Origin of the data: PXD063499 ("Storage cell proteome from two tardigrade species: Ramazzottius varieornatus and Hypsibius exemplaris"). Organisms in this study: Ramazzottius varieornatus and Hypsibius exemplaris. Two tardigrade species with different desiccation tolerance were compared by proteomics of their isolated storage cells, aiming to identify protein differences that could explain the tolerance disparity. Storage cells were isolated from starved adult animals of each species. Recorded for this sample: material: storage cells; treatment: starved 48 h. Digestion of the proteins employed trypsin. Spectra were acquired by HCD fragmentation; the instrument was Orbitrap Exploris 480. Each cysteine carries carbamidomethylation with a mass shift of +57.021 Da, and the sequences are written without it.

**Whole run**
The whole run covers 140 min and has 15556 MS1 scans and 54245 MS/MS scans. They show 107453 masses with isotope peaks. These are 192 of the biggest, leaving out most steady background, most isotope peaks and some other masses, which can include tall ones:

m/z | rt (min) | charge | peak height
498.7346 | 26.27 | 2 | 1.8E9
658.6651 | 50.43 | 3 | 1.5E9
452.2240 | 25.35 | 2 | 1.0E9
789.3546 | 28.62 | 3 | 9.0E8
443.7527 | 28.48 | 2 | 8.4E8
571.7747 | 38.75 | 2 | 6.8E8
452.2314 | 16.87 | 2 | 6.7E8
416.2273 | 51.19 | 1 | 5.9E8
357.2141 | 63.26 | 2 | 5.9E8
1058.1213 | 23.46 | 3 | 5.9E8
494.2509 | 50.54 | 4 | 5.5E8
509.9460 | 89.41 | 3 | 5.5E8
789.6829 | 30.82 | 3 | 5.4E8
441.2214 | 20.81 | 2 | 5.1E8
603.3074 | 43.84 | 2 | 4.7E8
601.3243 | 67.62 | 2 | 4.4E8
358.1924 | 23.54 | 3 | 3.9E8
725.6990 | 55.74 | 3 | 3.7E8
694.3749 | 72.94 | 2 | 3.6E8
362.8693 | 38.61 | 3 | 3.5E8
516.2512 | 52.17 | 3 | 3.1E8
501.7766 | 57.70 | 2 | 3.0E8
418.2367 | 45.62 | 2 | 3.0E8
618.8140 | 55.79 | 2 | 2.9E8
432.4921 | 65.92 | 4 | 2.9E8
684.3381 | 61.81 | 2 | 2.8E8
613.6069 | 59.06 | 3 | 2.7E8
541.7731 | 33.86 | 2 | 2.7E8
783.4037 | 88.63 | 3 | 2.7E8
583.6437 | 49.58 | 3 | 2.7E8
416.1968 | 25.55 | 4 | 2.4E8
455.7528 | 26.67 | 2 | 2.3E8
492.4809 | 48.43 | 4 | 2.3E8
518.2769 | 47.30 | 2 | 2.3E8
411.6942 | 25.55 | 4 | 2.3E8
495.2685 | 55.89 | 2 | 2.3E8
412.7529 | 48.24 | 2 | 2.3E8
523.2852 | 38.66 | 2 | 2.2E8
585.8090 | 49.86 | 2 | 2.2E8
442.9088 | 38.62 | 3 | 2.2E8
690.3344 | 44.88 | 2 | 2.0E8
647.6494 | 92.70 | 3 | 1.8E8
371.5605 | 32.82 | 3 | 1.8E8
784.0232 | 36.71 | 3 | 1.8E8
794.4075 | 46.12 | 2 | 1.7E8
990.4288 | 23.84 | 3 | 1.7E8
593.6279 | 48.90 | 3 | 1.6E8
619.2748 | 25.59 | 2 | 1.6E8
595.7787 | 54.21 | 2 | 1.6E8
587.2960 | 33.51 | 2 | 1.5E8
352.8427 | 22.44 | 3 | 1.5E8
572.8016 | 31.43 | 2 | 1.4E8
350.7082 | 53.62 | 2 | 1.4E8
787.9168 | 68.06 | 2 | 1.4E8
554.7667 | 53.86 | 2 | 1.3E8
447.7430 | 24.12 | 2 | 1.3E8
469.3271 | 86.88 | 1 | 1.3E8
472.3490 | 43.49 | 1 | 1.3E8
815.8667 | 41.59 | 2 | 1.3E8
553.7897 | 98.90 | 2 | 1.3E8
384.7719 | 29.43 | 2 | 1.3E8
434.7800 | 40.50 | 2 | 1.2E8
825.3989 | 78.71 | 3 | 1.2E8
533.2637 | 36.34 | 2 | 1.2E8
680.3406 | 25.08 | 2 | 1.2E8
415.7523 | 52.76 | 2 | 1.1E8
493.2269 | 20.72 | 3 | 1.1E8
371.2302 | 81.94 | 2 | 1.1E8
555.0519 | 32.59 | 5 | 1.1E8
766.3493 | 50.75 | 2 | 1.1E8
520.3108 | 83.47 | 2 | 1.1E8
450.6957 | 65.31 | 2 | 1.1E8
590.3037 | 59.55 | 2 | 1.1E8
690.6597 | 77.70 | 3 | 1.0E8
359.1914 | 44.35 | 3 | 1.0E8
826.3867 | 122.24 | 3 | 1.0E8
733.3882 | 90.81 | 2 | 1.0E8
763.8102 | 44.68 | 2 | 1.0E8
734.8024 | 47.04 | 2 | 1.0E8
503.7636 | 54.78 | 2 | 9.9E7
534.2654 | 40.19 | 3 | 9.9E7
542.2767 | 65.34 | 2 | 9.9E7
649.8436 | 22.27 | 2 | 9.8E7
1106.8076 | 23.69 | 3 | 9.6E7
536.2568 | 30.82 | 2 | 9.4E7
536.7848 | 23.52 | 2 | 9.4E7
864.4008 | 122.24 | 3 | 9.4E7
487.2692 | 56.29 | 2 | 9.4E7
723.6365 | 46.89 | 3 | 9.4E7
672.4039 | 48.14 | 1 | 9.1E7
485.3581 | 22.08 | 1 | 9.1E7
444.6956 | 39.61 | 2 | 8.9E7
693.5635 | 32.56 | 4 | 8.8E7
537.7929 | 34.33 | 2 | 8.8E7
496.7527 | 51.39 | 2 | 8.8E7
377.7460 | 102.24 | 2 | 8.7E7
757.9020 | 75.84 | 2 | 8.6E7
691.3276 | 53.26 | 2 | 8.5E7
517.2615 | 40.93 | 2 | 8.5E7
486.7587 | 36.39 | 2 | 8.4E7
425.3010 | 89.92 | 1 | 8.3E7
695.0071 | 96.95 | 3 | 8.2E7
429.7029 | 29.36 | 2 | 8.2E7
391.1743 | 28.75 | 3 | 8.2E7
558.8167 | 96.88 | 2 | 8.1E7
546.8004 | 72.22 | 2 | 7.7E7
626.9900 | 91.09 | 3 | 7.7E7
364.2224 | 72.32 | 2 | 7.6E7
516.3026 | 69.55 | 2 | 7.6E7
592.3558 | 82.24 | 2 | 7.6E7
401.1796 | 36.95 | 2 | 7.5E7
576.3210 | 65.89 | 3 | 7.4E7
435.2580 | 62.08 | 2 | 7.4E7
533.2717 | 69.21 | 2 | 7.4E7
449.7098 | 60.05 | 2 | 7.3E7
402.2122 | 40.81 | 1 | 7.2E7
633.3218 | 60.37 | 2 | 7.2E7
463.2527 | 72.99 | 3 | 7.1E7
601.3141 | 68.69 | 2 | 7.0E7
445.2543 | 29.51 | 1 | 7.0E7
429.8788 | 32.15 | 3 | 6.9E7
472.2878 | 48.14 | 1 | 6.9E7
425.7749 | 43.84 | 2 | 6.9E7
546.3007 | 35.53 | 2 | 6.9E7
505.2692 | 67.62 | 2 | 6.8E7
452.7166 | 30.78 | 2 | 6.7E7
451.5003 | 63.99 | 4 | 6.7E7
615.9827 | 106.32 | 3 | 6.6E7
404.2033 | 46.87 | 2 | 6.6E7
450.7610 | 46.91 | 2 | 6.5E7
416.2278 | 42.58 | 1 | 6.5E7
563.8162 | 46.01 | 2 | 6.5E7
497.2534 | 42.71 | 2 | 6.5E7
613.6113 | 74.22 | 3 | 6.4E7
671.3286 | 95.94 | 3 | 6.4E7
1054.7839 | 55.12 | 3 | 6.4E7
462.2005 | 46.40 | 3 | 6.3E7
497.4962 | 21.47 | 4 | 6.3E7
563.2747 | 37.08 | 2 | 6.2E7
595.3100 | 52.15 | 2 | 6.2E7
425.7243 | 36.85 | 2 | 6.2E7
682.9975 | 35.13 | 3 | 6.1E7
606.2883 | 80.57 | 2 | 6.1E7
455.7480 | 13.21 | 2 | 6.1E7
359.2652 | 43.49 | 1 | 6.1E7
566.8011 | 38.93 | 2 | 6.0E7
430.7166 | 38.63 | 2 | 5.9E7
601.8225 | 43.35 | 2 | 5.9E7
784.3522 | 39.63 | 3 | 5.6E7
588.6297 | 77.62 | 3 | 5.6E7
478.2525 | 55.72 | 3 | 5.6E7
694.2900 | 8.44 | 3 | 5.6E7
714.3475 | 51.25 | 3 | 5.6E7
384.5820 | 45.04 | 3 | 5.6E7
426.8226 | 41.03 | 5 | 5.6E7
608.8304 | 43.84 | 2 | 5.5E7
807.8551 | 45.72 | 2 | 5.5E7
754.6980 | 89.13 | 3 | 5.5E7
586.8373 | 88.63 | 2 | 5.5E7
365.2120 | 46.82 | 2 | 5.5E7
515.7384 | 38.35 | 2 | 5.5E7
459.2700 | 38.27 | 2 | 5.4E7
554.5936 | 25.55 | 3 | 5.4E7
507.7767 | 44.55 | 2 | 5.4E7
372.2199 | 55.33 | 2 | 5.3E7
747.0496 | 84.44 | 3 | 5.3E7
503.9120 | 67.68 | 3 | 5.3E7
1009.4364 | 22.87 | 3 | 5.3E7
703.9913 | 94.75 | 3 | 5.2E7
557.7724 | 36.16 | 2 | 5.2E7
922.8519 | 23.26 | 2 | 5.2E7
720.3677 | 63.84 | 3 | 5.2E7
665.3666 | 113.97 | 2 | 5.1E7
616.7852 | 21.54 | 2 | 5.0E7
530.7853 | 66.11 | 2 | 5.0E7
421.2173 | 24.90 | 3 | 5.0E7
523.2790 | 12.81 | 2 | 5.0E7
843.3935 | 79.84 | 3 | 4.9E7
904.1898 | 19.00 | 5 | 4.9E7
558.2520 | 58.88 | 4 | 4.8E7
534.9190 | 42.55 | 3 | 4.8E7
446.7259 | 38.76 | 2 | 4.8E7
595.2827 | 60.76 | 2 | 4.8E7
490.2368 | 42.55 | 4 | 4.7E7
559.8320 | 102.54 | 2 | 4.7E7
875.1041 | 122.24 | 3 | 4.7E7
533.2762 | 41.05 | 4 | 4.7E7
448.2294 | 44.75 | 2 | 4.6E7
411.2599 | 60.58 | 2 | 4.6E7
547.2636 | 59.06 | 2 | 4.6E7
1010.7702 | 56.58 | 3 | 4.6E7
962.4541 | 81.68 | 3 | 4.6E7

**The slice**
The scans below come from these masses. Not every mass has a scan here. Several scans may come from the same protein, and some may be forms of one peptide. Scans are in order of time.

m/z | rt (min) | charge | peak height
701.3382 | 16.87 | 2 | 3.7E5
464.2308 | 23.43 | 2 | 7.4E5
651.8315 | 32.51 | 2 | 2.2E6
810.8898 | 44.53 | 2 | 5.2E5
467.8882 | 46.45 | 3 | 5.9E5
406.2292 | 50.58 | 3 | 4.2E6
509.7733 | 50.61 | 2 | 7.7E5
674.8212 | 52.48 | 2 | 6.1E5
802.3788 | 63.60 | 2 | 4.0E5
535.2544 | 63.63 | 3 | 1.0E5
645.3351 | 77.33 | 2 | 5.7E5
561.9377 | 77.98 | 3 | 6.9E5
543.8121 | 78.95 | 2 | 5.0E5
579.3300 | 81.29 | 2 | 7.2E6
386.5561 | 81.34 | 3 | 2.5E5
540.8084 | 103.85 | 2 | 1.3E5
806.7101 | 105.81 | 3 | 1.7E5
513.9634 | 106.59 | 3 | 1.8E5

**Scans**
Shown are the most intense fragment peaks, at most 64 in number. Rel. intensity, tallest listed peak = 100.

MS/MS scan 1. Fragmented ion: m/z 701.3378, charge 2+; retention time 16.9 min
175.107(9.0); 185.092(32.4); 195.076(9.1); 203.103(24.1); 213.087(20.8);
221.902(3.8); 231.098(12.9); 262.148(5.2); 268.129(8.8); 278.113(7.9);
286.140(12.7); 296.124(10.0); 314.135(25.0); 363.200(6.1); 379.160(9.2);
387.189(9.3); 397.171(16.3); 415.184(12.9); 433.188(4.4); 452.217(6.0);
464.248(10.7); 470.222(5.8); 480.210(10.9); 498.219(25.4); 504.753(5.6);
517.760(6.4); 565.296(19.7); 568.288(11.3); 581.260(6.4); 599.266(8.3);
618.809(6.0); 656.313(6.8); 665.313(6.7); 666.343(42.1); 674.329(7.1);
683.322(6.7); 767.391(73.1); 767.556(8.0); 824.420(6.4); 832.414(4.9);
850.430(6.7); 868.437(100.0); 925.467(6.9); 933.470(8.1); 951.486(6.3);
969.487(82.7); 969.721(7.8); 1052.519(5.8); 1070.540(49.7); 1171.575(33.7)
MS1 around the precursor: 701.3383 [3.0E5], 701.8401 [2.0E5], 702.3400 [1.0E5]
Sequence: ETTTTTTTTTTSR (confidence 0.99)
From: EF-hand domain-containing protein (RvY_12713-1, A0A1D1VU49)
Fragment assignments: 203.103 is a2+, 213.087 is b2-H2O+, 231.098 is b2+, 314.135 is b3-H2O+, 363.200 is y3+, 415.184 is b4-H2O+, 464.248 is y4+, 565.296 is y5+, 666.343 is y6+, 767.391 is y7+, 850.430 is y8-H2O+, 868.437 is y8+, 969.487 is y9+, 1052.519 is y10-H2O+, 1070.540 is y10+, 1171.575 is y11+

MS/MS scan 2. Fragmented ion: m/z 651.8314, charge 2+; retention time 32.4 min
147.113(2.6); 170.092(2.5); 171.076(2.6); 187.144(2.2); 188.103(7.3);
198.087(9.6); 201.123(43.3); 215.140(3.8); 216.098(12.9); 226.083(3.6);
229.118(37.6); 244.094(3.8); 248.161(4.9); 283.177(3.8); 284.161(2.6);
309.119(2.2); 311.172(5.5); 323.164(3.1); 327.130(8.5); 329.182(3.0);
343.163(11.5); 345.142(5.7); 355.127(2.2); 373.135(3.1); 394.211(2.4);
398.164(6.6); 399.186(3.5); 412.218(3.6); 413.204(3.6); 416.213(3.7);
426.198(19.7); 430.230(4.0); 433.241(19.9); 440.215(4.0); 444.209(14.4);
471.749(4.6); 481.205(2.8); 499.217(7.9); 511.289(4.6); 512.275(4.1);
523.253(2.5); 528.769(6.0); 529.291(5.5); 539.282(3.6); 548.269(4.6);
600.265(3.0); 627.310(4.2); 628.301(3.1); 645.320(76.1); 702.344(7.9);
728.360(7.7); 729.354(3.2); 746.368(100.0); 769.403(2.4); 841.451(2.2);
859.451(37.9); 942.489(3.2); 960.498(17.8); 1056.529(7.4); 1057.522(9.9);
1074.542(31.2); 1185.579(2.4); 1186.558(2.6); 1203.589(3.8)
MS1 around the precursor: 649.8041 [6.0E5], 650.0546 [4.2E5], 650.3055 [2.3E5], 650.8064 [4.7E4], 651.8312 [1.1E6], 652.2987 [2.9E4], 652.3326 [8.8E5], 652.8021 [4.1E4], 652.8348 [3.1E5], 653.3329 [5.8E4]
Sequence: VENTITPDGQTK (confidence 0.99)
From: NADPH-dependent FMN reductase-like domain-containing protein (RvY_00454, A0A1D1UK56)
Fragment assignments: 147.113 is y1+, 187.144 is internal TI-CO, 188.103 is internal NT-CO, 198.087 is internal NT-H2O, 201.123 is a2+, 215.140 is internal TI, 216.098 is internal NT, 226.083 is internal EN-H2O, 229.118 is b2+, 244.094 is internal EN, 248.161 is y2+, 311.172 is internal NTI-H2O, 323.164 is y6++, 327.130 is internal ENT-H2O, 329.182 is internal NTI, 343.163 is b3+, 345.142 is internal ENT, 398.164 is internal PDGQ, 416.213 is y4-NH3+, 426.198 is b4-H2O+, 430.230 is y8++, 433.241 is y4+, 444.209 is b4+, 471.749 is y9-H2O++, 499.217 is internal PDGQT, 528.769 is y10-H2O++, 539.282 is b5-H2O+, 548.269 is y5+, 627.310 is y6-H2O+, 645.320 is y6+, 728.360 is y7-H2O+, 746.368 is y7+, 859.451 is y8+, 942.489 is y9-H2O+, 960.498 is y9+, 1056.529 is y10-H2O+, 1057.522 is y10-NH3+, 1074.542 is y10+, 1185.579 is y11-H2O+, 1186.558 is y11-NH3+, 1203.589 is y11+

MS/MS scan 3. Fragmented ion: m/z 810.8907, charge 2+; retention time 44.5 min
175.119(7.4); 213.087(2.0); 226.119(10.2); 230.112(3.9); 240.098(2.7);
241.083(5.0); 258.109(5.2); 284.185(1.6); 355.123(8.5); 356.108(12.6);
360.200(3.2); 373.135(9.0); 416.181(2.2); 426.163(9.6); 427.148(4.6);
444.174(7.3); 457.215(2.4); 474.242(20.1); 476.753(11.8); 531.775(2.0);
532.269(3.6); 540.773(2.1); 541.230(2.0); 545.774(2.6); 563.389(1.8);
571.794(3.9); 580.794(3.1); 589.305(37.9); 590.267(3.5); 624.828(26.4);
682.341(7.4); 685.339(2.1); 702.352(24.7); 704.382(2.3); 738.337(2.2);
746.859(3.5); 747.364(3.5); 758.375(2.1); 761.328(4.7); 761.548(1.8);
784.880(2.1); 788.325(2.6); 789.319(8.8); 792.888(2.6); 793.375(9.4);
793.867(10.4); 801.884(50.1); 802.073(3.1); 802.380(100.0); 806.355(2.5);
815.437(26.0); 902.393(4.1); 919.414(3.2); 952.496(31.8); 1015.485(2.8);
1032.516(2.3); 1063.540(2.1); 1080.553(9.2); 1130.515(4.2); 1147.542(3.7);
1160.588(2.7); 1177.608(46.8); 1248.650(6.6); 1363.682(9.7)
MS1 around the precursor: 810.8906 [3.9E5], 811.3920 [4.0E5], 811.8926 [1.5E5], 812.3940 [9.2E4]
Sequence: QEDAPQHLLDNNAR (confidence 0.99)
From: NADPH-dependent FMN reductase-like domain-containing protein (RvY_00454, A0A1D1UK56)
Fragment assignments: 175.119 is y1+, 226.119 is internal PQ, 230.112 is a2+, 240.098 is b2-H2O+, 241.083 is b2-NH3+, 258.109 is b2+, 355.123 is b3-H2O+, 356.108 is b3-NH3+, 360.200 is y3+, 373.135 is b3+, 416.181 is a4+, 426.163 is b4-H2O+, 427.148 is b4-NH3+, 444.174 is b4+, 457.215 is y4-NH3+, 474.242 is y4+, 476.753 is y8++, 531.775 is y9-H2O++, 532.269 is y9-NH3++, 541.230 is b5+, 580.794 is y10-NH3++, 589.305 is y10++, 624.828 is y11++, 682.341 is y12++, 702.352 is y6+, 746.859 is y13++, 747.364 is y13++ 13C, 788.325 is b7-H2O+, 789.319 is b7-NH3+, 801.884 is precursor-H2O++, 802.380 is precursor-NH3++, 815.437 is y7+, 902.393 is b8-NH3+, 952.496 is y8+, 1015.485 is b9-NH3+, 1032.516 is b9+, 1063.540 is y9-NH3+, 1080.553 is y9+, 1130.515 is b10-NH3+, 1147.542 is b10+, 1160.588 is y10-NH3+, 1177.608 is y10+, 1248.650 is y11+, 1363.682 is y12+

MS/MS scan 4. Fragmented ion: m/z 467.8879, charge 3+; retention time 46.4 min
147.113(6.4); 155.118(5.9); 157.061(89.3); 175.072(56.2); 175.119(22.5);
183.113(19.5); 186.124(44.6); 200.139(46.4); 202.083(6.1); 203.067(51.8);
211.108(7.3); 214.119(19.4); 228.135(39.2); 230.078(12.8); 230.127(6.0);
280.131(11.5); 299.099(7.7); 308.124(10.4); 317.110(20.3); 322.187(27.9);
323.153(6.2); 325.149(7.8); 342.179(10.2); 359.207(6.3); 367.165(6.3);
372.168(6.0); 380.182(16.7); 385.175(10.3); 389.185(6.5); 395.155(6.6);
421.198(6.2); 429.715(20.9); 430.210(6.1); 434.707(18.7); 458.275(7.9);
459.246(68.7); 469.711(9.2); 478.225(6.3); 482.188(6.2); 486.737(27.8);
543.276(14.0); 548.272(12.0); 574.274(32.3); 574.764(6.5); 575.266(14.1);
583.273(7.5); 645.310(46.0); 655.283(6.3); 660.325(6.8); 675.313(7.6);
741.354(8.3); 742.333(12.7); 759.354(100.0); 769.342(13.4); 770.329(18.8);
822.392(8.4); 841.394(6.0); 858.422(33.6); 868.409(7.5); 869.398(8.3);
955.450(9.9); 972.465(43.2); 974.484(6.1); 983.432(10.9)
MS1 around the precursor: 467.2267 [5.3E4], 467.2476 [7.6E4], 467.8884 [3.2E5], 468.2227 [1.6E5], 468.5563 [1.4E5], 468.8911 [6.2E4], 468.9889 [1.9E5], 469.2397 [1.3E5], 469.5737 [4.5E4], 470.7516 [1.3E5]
Sequence: SDNLNVNADHFR (confidence 0.99)
From: V-SNARE coiled-coil homology domain-containing protein (RvY_16503-1, A0A1D1W537)
Fragment assignments: 175.072 is a2+, 175.119 is y1+, 186.124 is internal NV-CO, 200.139 is internal NL-CO, 202.083 is internal DN-CO, 203.067 is b2+, 214.119 is internal NV, 228.135 is internal NL, 230.078 is internal DN, 230.127 is y3++, 299.099 is b3-H2O+, 317.110 is b3+, 322.187 is y2+, 342.179 is internal NLN, 380.182 is y6++, 421.198 is y7-NH3++, 429.715 is y7++, 459.246 is y3+, 478.225 is y8-NH3++, 486.737 is y8++, 543.276 is y9++, 574.274 is y4+, 645.310 is y5+, 742.333 is y6-NH3+, 759.354 is y6+, 841.394 is y7-NH3+, 858.422 is y7+, 972.465 is y8+

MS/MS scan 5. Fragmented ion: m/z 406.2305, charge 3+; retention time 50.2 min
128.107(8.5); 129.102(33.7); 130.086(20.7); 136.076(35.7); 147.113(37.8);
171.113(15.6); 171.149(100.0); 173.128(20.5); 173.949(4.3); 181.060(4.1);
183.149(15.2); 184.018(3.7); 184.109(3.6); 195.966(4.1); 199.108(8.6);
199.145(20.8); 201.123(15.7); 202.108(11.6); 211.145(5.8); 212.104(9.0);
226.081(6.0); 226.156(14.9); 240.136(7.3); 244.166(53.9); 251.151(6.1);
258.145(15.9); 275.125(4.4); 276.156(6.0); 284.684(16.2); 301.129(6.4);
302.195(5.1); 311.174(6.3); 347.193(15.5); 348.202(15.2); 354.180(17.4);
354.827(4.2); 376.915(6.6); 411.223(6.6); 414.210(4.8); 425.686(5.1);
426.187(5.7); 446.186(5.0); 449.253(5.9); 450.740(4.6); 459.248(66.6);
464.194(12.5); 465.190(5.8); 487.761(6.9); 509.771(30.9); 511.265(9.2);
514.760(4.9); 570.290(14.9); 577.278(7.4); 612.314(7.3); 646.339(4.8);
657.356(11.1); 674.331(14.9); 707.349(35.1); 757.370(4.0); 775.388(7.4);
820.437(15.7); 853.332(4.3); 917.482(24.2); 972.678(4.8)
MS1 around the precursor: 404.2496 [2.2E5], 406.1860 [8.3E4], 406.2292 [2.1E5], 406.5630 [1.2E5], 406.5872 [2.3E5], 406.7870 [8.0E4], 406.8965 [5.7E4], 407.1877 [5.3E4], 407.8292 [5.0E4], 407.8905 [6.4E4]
Sequence: VVTPLHYYPK (confidence 0.98)
From: NADPH-dependent FMN reductase-like domain-containing protein (RvY_00454, A0A1D1UK56)
Fragment assignments: 129.102 is y1-H2O+, 130.086 is y1-NH3+, 136.076 is Y immonium, 147.113 is y1+, 171.113 is internal TP-CO, 171.149 is a2+, 173.128 is internal VT-CO, 183.149 is internal PL-CO, 199.108 is internal TP, 199.145 is b2+, 201.123 is internal VT, 211.145 is internal PL, 226.156 is y2-H2O+, 244.166 is y2+, 251.151 is internal LH, 301.129 is internal HY, 348.202 is internal PLH, 354.180 is y5++, 449.253 is internal TPLH, 450.740 is y7-NH3++, 459.248 is y7++, 464.194 is internal HYY, 509.771 is y8++, 511.265 is internal PLHY, 570.290 is y4+, 577.278 is internal LHYY, 674.331 is internal PLHYY, 707.349 is y5+, 820.437 is y6+, 917.482 is y7+

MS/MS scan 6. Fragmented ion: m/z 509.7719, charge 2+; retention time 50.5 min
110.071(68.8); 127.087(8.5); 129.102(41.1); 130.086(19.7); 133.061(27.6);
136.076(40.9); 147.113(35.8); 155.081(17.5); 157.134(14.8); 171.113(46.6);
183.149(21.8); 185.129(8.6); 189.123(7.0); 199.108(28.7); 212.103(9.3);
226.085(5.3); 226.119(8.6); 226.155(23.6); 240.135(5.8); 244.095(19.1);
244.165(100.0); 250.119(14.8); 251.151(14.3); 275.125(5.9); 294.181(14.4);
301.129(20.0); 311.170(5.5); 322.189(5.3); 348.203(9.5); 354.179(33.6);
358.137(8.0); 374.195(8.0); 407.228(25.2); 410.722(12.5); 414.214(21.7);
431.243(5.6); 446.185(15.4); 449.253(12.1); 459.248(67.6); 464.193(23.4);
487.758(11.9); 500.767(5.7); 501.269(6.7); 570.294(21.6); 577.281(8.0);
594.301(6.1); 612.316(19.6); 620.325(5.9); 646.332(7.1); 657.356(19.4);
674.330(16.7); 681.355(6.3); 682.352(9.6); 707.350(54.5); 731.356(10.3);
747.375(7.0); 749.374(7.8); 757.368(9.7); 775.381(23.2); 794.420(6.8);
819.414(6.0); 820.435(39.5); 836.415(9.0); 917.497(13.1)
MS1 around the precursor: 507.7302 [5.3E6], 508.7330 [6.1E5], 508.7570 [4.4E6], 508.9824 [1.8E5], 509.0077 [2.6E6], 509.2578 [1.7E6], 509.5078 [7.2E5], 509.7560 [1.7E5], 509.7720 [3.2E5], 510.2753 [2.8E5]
Relative to scan 5, this peptide measures about 198.14 Da lighter. The two peak together, so the shorter may have broken off the longer in the ion source. The peaks in common include that scan's y1+, y2+, y4+, y5+, y5++, y6+, y7+ and y7++.
Sequence: TPLHYYPK (confidence 0.99)
From: NADPH-dependent FMN reductase-like domain-containing protein (RvY_00454, A0A1D1UK56)
Fragment assignments: 110.071 is H immonium, 129.102 is y1-H2O+, 130.086 is y1-NH3+, 136.076 is Y immonium, 147.113 is y1+, 171.113 is a2+, 199.108 is b2+, 226.155 is y2-H2O+, 244.165 is y2+, 251.151 is internal LH, 294.181 is b3-H2O+, 301.129 is internal HY, 348.203 is internal PLH, 354.179 is y5++, 407.228 is y3+, 410.722 is y6++, 414.214 is internal LHY, 431.243 is b4-H2O+, 449.253 is b4+, 459.248 is y7++, 464.193 is internal HYY, 500.767 is precursor-H2O++, 501.269 is precursor-H2O++ 13C, 570.294 is y4+, 577.281 is internal LHYY, 594.301 is b5-H2O+, 612.316 is b5+, 674.330 is internal PLHYY, 707.350 is y5+, 757.368 is b6-H2O+, 775.381 is b6+, 820.435 is y6+, 917.497 is y7+

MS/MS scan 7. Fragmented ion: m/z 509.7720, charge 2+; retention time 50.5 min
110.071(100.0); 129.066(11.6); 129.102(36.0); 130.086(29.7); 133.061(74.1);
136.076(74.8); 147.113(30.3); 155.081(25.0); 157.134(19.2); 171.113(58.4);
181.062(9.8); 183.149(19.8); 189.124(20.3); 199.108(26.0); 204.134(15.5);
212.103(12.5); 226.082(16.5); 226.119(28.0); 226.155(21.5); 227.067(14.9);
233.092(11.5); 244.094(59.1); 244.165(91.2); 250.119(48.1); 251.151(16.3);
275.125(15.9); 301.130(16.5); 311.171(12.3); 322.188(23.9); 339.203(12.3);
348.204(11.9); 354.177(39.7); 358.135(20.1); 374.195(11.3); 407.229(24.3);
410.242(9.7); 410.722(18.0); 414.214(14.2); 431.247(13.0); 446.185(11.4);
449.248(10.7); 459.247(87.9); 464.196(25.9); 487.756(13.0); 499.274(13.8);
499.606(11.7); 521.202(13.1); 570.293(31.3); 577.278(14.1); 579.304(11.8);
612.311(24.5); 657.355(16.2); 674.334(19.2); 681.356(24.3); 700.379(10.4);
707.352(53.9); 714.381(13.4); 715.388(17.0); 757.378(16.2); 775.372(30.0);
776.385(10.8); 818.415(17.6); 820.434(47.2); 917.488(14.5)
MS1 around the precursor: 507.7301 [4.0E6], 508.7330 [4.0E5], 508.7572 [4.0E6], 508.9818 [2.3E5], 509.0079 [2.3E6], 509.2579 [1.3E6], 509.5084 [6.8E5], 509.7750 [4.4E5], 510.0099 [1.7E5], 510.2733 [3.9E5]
The same precursor as scan 6 and at about the same time. Recurring here: scan 6's y3+, y4+, y5+, y5++, y6+, y6++, y7+ and y7++.
Sequence: TPLHYYPK (confidence 0.99)
From: NADPH-dependent FMN reductase-like domain-containing protein (RvY_00454, A0A1D1UK56)
Fragment assignments: 110.071 is H immonium, 129.102 is y1-H2O+, 130.086 is y1-NH3+, 136.076 is Y immonium, 147.113 is y1+, 171.113 is a2+, 199.108 is b2+, 226.155 is y2-H2O+, 244.165 is y2+, 251.151 is internal LH, 301.130 is internal HY, 348.204 is internal PLH, 354.177 is y5++, 407.229 is y3+, 410.722 is y6++, 414.214 is internal LHY, 449.248 is b4+, 459.247 is y7++, 464.196 is internal HYY, 570.293 is y4+, 577.278 is internal LHYY, 612.311 is b5+, 707.352 is y5+, 775.372 is b6+, 820.434 is y6+, 917.488 is y7+

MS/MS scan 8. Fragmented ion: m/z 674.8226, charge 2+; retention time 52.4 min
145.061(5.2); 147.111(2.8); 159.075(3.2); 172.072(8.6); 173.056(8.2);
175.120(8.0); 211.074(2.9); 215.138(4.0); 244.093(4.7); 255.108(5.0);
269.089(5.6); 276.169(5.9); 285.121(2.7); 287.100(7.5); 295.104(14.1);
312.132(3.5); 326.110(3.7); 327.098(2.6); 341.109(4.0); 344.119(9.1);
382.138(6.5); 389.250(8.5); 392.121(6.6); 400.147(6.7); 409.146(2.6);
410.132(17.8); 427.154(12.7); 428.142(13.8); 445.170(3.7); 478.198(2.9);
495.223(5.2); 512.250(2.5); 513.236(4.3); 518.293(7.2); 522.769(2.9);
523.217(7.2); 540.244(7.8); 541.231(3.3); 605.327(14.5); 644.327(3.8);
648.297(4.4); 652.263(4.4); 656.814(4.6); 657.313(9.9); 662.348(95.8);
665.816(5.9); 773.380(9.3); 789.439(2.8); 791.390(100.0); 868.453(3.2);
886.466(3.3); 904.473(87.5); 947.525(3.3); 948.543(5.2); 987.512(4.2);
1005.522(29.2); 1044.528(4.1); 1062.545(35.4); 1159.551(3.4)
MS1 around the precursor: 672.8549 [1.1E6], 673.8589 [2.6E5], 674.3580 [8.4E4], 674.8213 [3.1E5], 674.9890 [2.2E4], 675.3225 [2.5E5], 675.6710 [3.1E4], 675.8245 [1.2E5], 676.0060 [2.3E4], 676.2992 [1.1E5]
Sequence: DGNGTLEGSELTR (confidence 0.99)
From: EF-hand domain-containing protein (RvY_12713-1, A0A1D1VU49)
Fragment assignments: 145.061 is a2+, 159.075 is internal GT, 172.072 is internal GN, 173.056 is b2+, 175.120 is y1+, 215.138 is internal TL, 269.089 is b3-H2O+, 276.169 is y2+, 287.100 is b3+, 326.110 is b4-H2O+, 327.098 is b4-NH3+, 344.119 is b4+, 389.250 is y3+, 427.154 is b5-H2O+, 428.142 is b5-NH3+, 445.170 is b5+, 518.293 is y4+, 522.769 is y10-H2O++, 540.244 is b6-H2O+, 541.231 is b6-NH3+, 605.327 is y5+, 662.348 is y6+, 665.816 is precursor-H2O++, 773.380 is y7-H2O+, 791.390 is y7+, 886.466 is y8-H2O+, 904.473 is y8+, 987.512 is y9-H2O+, 1005.522 is y9+, 1044.528 is y10-H2O+, 1062.545 is y10+, 1159.551 is y11-NH3+

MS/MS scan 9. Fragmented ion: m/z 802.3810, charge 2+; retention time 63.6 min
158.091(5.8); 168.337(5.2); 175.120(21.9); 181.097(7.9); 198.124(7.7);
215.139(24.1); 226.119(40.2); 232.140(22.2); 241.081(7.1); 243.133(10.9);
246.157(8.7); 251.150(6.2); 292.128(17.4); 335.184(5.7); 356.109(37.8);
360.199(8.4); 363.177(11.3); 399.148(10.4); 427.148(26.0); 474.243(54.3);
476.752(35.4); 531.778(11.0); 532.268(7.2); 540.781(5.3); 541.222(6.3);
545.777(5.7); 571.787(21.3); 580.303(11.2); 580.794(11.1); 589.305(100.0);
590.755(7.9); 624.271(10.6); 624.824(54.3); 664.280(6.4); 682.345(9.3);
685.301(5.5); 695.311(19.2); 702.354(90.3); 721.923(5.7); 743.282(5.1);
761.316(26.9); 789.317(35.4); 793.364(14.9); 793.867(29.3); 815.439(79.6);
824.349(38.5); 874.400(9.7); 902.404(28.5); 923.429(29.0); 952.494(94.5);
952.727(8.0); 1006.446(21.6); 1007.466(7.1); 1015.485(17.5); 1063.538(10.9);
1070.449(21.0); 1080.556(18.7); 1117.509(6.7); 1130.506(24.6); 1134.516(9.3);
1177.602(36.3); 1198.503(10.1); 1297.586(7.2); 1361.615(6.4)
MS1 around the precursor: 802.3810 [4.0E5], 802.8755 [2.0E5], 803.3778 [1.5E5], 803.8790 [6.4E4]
Relative to scan 3, the neutral mass is about 17.02 Da lighter. Recurring here: scan 3's y7+, y8+, y8++, y9+, y10+, y10++, y11++ and y12++. Shifted by that mass: scan 3's b3+ to 356.109, b4+ to 427.148, b9+ to 1015.485, b10+ to 1130.506.
Sequence: (-17.03)-QEDAPQHLLDNNAR (confidence 0.99)
From: NADPH-dependent FMN reductase-like domain-containing protein (RvY_00454, A0A1D1UK56)
Fragment assignments: 158.091 is y1-NH3+, 175.120 is y1+, 198.124 is internal PQ-CO, 226.119 is internal PQ, 241.081 is b2+, 246.157 is y2+, 251.150 is internal HL, 356.109 is b3+, 360.199 is y3+, 363.177 is internal PQH, 399.148 is a4+, 427.148 is b4+, 474.243 is y4+, 476.752 is y8++, 531.778 is y9-H2O++, 532.268 is y9-NH3++, 540.781 is y9++, 580.303 is y10-H2O++, 580.794 is y10-NH3++, 589.305 is y10++, 624.824 is y11++, 682.345 is y12++, 702.354 is y6+, 789.317 is b7+, 793.364 is precursor-H2O++, 793.867 is precursor-NH3++, 815.439 is y7+, 874.400 is a8+, 902.404 is b8+, 952.494 is y8+, 1015.485 is b9+, 1063.538 is y9-NH3+, 1080.556 is y9+, 1130.506 is b10+, 1177.602 is y10+

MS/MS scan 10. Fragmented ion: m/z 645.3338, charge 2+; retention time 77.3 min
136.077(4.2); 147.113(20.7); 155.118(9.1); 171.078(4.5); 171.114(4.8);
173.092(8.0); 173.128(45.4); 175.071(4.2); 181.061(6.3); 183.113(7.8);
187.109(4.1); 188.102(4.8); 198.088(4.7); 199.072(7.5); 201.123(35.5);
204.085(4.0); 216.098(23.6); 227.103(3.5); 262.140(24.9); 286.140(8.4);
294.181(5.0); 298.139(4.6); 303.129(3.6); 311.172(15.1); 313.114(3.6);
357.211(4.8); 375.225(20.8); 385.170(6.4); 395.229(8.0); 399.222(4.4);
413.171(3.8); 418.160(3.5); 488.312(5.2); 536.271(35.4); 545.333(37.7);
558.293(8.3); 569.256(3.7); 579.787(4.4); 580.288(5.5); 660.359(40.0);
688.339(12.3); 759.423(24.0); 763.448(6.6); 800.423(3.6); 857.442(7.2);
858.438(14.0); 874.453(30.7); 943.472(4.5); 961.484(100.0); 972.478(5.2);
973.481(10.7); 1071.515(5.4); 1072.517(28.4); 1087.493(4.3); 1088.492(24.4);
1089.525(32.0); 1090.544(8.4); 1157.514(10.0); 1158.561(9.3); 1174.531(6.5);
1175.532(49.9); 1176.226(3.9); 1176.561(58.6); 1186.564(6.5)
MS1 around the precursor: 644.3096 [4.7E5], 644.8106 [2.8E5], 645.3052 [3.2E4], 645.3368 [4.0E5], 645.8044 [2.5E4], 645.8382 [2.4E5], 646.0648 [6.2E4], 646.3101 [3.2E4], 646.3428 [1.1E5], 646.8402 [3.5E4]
Sequence: LSQSDVDGLLDK (confidence 0.99)
From: EF-hand domain-containing protein (RvY_12713-1, A0A1D1VU49)
Fragment assignments: 147.113 is y1+, 171.114 is internal GL, 173.128 is a2+, 183.113 is b2-H2O+, 188.102 is internal SQ-CO, 198.088 is internal SQ-H2O, 201.123 is b2+, 216.098 is internal SQ, 262.140 is y2+, 286.140 is internal DGL, 303.129 is internal SQS, 311.172 is b3-H2O+, 357.211 is y3-H2O+, 375.225 is y3+, 399.222 is internal DGLL, 418.160 is internal SQSD, 488.312 is y4+, 536.271 is y10-H2O++, 545.333 is y5+, 579.787 is y11-H2O++, 580.288 is y11-H2O++ 13C, 660.359 is y6+, 759.423 is y7+, 874.453 is y8+, 943.472 is y9-H2O+, 961.484 is y9+, 1072.517 is y10-NH3+, 1158.561 is y11-H2O+, 1176.561 is y11+

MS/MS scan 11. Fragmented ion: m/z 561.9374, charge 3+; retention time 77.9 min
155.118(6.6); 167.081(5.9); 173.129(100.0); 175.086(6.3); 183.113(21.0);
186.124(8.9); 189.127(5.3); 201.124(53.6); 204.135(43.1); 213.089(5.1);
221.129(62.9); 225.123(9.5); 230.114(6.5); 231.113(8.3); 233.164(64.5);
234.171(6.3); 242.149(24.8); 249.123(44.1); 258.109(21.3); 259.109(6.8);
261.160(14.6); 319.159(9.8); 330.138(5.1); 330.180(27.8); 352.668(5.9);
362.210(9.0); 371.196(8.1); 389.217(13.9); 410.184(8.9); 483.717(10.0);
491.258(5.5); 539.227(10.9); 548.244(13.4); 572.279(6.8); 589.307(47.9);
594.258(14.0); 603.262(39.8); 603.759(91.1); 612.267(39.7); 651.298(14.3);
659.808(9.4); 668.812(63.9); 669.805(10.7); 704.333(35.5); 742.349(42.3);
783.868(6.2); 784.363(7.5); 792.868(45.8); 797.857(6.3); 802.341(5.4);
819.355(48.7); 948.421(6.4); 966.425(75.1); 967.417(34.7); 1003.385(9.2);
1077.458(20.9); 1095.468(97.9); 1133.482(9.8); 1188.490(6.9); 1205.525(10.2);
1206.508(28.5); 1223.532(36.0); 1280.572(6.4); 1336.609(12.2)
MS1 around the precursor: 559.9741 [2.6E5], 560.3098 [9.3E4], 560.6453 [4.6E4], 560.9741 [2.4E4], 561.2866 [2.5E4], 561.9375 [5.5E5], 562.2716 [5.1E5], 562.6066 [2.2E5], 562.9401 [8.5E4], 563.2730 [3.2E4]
Sequence: VTFLQEFDDNRDGK (confidence 0.99)
From: EF-hand domain-containing protein (RvY_12713-1, A0A1D1VU49)
Fragment assignments: 173.129 is a2+, 183.113 is b2-H2O+, 186.124 is y2-H2O+, 201.124 is b2+, 204.135 is y2+, 221.129 is internal TF-CO, 230.114 is internal QE-CO, 231.113 is internal TF-H2O, 233.164 is internal FL-CO, 242.149 is internal LQ, 249.123 is internal TF, 258.109 is internal QE, 261.160 is internal FL, 319.159 is y3+, 330.180 is b3-H2O+, 352.668 is y6++, 362.210 is internal TFL, 389.217 is internal FLQ, 410.184 is y7++, 483.717 is y8++, 539.227 is y9-H2O++, 548.244 is y9++, 572.279 is y5-NH3+, 589.307 is y5+, 603.262 is y10-H2O++, 603.759 is y10-NH3++, 612.267 is y10++, 659.808 is y11-H2O++, 668.812 is y11++, 704.333 is y6+, 742.349 is y12++, 783.868 is y13-H2O++, 784.363 is y13-NH3++, 792.868 is y13++, 802.341 is y7-NH3+, 819.355 is y7+, 948.421 is y8-H2O+, 966.425 is y8+, 1077.458 is y9-H2O+, 1095.468 is y9+, 1205.525 is y10-H2O+, 1206.508 is y10-NH3+, 1223.532 is y10+, 1336.609 is y11+

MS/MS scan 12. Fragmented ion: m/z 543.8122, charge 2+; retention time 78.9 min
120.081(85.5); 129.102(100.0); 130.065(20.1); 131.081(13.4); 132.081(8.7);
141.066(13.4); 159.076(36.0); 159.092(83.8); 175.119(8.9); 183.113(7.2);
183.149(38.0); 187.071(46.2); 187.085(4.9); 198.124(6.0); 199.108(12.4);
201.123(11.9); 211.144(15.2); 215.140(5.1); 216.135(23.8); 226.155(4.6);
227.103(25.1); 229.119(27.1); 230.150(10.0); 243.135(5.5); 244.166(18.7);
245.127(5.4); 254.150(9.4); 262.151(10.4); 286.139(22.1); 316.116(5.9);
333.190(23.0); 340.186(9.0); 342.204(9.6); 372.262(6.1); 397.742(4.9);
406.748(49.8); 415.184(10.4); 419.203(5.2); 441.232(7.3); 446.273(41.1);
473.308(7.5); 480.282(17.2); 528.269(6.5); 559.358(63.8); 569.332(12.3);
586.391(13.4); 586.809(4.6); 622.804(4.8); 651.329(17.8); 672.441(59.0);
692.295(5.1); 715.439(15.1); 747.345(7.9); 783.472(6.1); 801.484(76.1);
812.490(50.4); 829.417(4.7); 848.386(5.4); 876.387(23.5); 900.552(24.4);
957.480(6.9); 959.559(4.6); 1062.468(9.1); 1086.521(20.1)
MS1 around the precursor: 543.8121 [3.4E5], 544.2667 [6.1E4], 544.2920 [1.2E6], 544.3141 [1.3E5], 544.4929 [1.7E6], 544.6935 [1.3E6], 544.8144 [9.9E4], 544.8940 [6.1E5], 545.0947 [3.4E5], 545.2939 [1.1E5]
Sequence: GEVEILLASR (confidence 0.99)
From: Chitin-binding type-2 domain-containing protein (RvY_07189-1, A0A1D1V9R7)
Fragment assignments: 159.076 is a2+, 175.119 is y1+, 187.071 is b2+, 245.127 is y2-NH3+, 262.151 is y2+, 286.139 is b3+, 333.190 is y3+, 342.204 is internal VEI, 415.184 is b4+, 446.273 is y4+, 528.269 is b5+, 559.358 is y5+, 672.441 is y6+, 783.472 is y7-H2O+, 801.484 is y7+, 900.552 is y8+

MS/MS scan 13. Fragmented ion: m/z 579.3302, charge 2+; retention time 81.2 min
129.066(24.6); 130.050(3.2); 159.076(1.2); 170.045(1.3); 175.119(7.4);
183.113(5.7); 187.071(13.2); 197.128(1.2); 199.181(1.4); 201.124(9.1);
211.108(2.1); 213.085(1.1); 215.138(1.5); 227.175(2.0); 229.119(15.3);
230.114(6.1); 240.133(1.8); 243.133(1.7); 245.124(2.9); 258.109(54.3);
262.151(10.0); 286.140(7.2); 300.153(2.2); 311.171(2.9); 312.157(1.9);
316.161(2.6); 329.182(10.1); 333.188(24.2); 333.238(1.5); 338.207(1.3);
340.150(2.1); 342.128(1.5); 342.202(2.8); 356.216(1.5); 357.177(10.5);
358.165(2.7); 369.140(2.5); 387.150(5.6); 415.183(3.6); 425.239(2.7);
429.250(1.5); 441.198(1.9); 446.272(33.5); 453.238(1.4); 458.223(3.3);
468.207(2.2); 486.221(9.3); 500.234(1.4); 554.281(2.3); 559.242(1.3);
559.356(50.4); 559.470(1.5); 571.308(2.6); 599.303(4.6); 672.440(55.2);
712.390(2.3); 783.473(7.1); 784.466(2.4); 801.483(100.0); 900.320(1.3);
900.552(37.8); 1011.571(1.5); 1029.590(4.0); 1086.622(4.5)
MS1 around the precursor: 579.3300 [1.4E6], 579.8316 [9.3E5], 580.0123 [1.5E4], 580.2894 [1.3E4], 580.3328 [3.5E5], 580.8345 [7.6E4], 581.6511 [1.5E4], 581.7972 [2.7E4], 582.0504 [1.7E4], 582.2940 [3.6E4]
Relative to scan 12, this peptide measures about 71.04 Da heavier. The peaks in common include that scan's y1+, y2+, y3+, y4+, y5+, y6+, y7+ and y8+. Moved by the same mass: that scan's b2+ to 258.109 (b3+ here), b3+ to 357.177 (b4+ here), b4+ to 486.221 (b5+ here), b5+ to 599.303 (b6+ here).
Sequence: AGEVEILLASR (confidence 0.99)
From: Chitin-binding type-2 domain-containing protein (RvY_07189-1, A0A1D1V9R7)
Fragment assignments: 129.066 is b2+, 159.076 is internal AS, 175.119 is y1+, 187.071 is internal GE, 199.181 is internal IL-CO, 201.124 is internal EV-CO, 211.108 is internal EV-H2O, 215.138 is internal EI-CO, 227.175 is internal IL, 229.119 is internal EV, 230.114 is a3+, 243.133 is internal EI, 245.124 is y2-NH3+, 258.109 is b3+, 262.151 is y2+, 286.140 is internal GEV, 316.161 is y3-NH3+, 329.182 is a4+, 333.188 is y3+, 338.207 is internal EIL-H2O, 342.202 is internal VEI, 356.216 is internal EIL, 357.177 is b4+, 415.183 is internal GEVE, 429.250 is y4-NH3+, 446.272 is y4+, 458.223 is a5+, 468.207 is b5-H2O+, 486.221 is b5+, 559.356 is y5+, 571.308 is a6+, 599.303 is b6+, 672.440 is y6+, 712.390 is b7+, 783.473 is y7-H2O+, 801.483 is y7+, 900.552 is y8+, 1029.590 is y9+, 1086.622 is y10+

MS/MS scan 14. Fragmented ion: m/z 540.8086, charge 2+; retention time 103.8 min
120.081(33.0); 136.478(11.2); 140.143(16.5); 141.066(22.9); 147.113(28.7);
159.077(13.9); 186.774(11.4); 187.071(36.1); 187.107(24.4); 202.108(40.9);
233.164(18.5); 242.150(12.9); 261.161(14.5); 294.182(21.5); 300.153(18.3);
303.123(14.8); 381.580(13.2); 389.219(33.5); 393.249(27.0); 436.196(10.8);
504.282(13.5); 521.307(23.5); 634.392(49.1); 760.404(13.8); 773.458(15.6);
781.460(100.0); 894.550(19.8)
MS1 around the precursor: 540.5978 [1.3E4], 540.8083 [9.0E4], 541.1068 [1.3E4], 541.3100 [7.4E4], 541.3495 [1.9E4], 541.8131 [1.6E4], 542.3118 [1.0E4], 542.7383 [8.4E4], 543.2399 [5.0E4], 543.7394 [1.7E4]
Sequence: ADIFLQVFK (confidence 0.99)
From: EF-hand domain-containing protein (RvY_12713-1, A0A1D1VU49)
Fragment assignments: 120.081 is F immonium, 147.113 is y1+, 159.077 is a2+, 187.071 is b2+, 242.150 is internal LQ, 261.161 is y4++, 294.182 is y2+, 300.153 is b3+, 389.219 is internal FLQ, 393.249 is y3+, 504.282 is y4-NH3+, 521.307 is y4+, 634.392 is y5+, 781.460 is y6+, 894.550 is y7+

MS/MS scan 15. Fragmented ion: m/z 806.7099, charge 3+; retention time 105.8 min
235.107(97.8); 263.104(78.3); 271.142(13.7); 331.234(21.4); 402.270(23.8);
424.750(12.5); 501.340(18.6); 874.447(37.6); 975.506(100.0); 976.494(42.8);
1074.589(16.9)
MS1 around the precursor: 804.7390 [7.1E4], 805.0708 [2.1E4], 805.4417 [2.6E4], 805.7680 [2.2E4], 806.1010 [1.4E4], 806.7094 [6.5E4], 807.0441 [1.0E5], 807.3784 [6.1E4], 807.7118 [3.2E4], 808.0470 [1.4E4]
Sequence: DFLNSSM(+15.99)FGTGGNVTDEEVAALK (confidence 0.90)
From: EF-hand domain-containing protein (RvY_12713-1, A0A1D1VU49)
Fragment assignments: 235.107 is a2+, 263.104 is b2+, 271.142 is internal GNV, 331.234 is y3+, 402.270 is y4+, 501.340 is y5+, 874.447 is y8+, 975.506 is y9+

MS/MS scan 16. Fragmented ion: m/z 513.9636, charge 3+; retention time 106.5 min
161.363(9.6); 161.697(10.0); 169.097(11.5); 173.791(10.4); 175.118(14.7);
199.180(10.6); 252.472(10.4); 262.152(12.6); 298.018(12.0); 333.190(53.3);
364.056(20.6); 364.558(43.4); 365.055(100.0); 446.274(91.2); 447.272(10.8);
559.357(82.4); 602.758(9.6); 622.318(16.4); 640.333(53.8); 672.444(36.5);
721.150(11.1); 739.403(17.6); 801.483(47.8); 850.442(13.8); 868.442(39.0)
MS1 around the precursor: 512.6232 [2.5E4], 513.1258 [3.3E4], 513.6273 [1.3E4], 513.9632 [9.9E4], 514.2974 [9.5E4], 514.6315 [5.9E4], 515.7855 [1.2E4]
Relative to scan 13, the neutral mass is about 382.22 Da heavier. Recurring here: that scan's y1+, y2+, y3+, y4+, y5+, y6+ and y7+. Shifted by that mass: scan 13's b3+ to 640.333 (b7+ here), b4+ to 739.403 (b8+ here), b5+ to 868.442 (b9+ here).
Sequence: PALTAGEVEILLASR (confidence 0.99)
From: Chitin-binding type-2 domain-containing protein (RvY_07189-1, A0A1D1V9R7)
Fragment assignments: 169.097 is b2+, 175.118 is y1+, 262.152 is y2+, 333.190 is y3+, 446.274 is y4+, 559.357 is y5+, 622.318 is b7-H2O+, 640.333 is b7+, 672.444 is y6+, 739.403 is b8+, 801.483 is y7+, 850.442 is b9-H2O+, 868.442 is b9+

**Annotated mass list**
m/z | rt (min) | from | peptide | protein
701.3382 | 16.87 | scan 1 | ETTTTTTTTTTSR | EF-hand domain-containing protein (A0A1D1VU49)
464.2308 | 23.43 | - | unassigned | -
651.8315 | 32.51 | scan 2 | VENTITPDGQTK | NADPH-dependent FMN reductase-like domain-containing protein (A0A1D1UK56)
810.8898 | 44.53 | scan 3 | QEDAPQHLLDNNAR | NADPH-dependent FMN reductase-like domain-containing protein (A0A1D1UK56)
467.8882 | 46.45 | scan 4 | SDNLNVNADHFR | V-SNARE coiled-coil homology domain-containing protein (A0A1D1W537)
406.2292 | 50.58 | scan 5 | VVTPLHYYPK | NADPH-dependent FMN reductase-like domain-containing protein (A0A1D1UK56)
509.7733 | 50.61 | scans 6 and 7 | TPLHYYPK | NADPH-dependent FMN reductase-like domain-containing protein (A0A1D1UK56)
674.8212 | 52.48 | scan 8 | DGNGTLEGSELTR | EF-hand domain-containing protein (A0A1D1VU49)
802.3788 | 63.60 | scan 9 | (-17.03)-QEDAPQHLLDNNAR | NADPH-dependent FMN reductase-like domain-containing protein (A0A1D1UK56)
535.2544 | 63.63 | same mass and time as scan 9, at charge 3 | (-17.03)-QEDAPQHLLDNNAR | NADPH-dependent FMN reductase-like domain-containing protein (A0A1D1UK56)
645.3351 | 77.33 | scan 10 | LSQSDVDGLLDK | EF-hand domain-containing protein (A0A1D1VU49)
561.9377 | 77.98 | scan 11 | VTFLQEFDDNRDGK | EF-hand domain-containing protein (A0A1D1VU49)
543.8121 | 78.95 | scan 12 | GEVEILLASR | Chitin-binding type-2 domain-containing protein (A0A1D1V9R7)
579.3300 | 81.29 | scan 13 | AGEVEILLASR | Chitin-binding type-2 domain-containing protein (A0A1D1V9R7)
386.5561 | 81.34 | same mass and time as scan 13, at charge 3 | AGEVEILLASR | Chitin-binding type-2 domain-containing protein (A0A1D1V9R7)
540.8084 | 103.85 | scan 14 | ADIFLQVFK | EF-hand domain-containing protein (A0A1D1VU49)
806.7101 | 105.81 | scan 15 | DFLNSSM(+15.99)FGTGGNVTDEEVAALK | EF-hand domain-containing protein (A0A1D1VU49)
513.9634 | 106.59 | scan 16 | PALTAGEVEILLASR | Chitin-binding type-2 domain-containing protein (A0A1D1V9R7)

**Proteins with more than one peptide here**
- Scans 1, 8, 10, 11, 14 and 15: 6 peptides of EF-hand domain-containing protein (RvY_12713-1, A0A1D1VU49). These scans cover residues 38-46, 67-103, 227-238, 242-254 and 343-355 of its 359 residues.
- Scans 2, 3, 5, 6, 7 and 9: 4 peptides of NADPH-dependent FMN reductase-like domain-containing protein (RvY_00454, A0A1D1UK56). These scans cover residues 58-81 and 160-171 of its 211 residues.
- Scans 12, 13 and 16: 3 peptides of Chitin-binding type-2 domain-containing protein (RvY_07189-1, A0A1D1V9R7). These scans cover residues 36-50 of its 243 residues.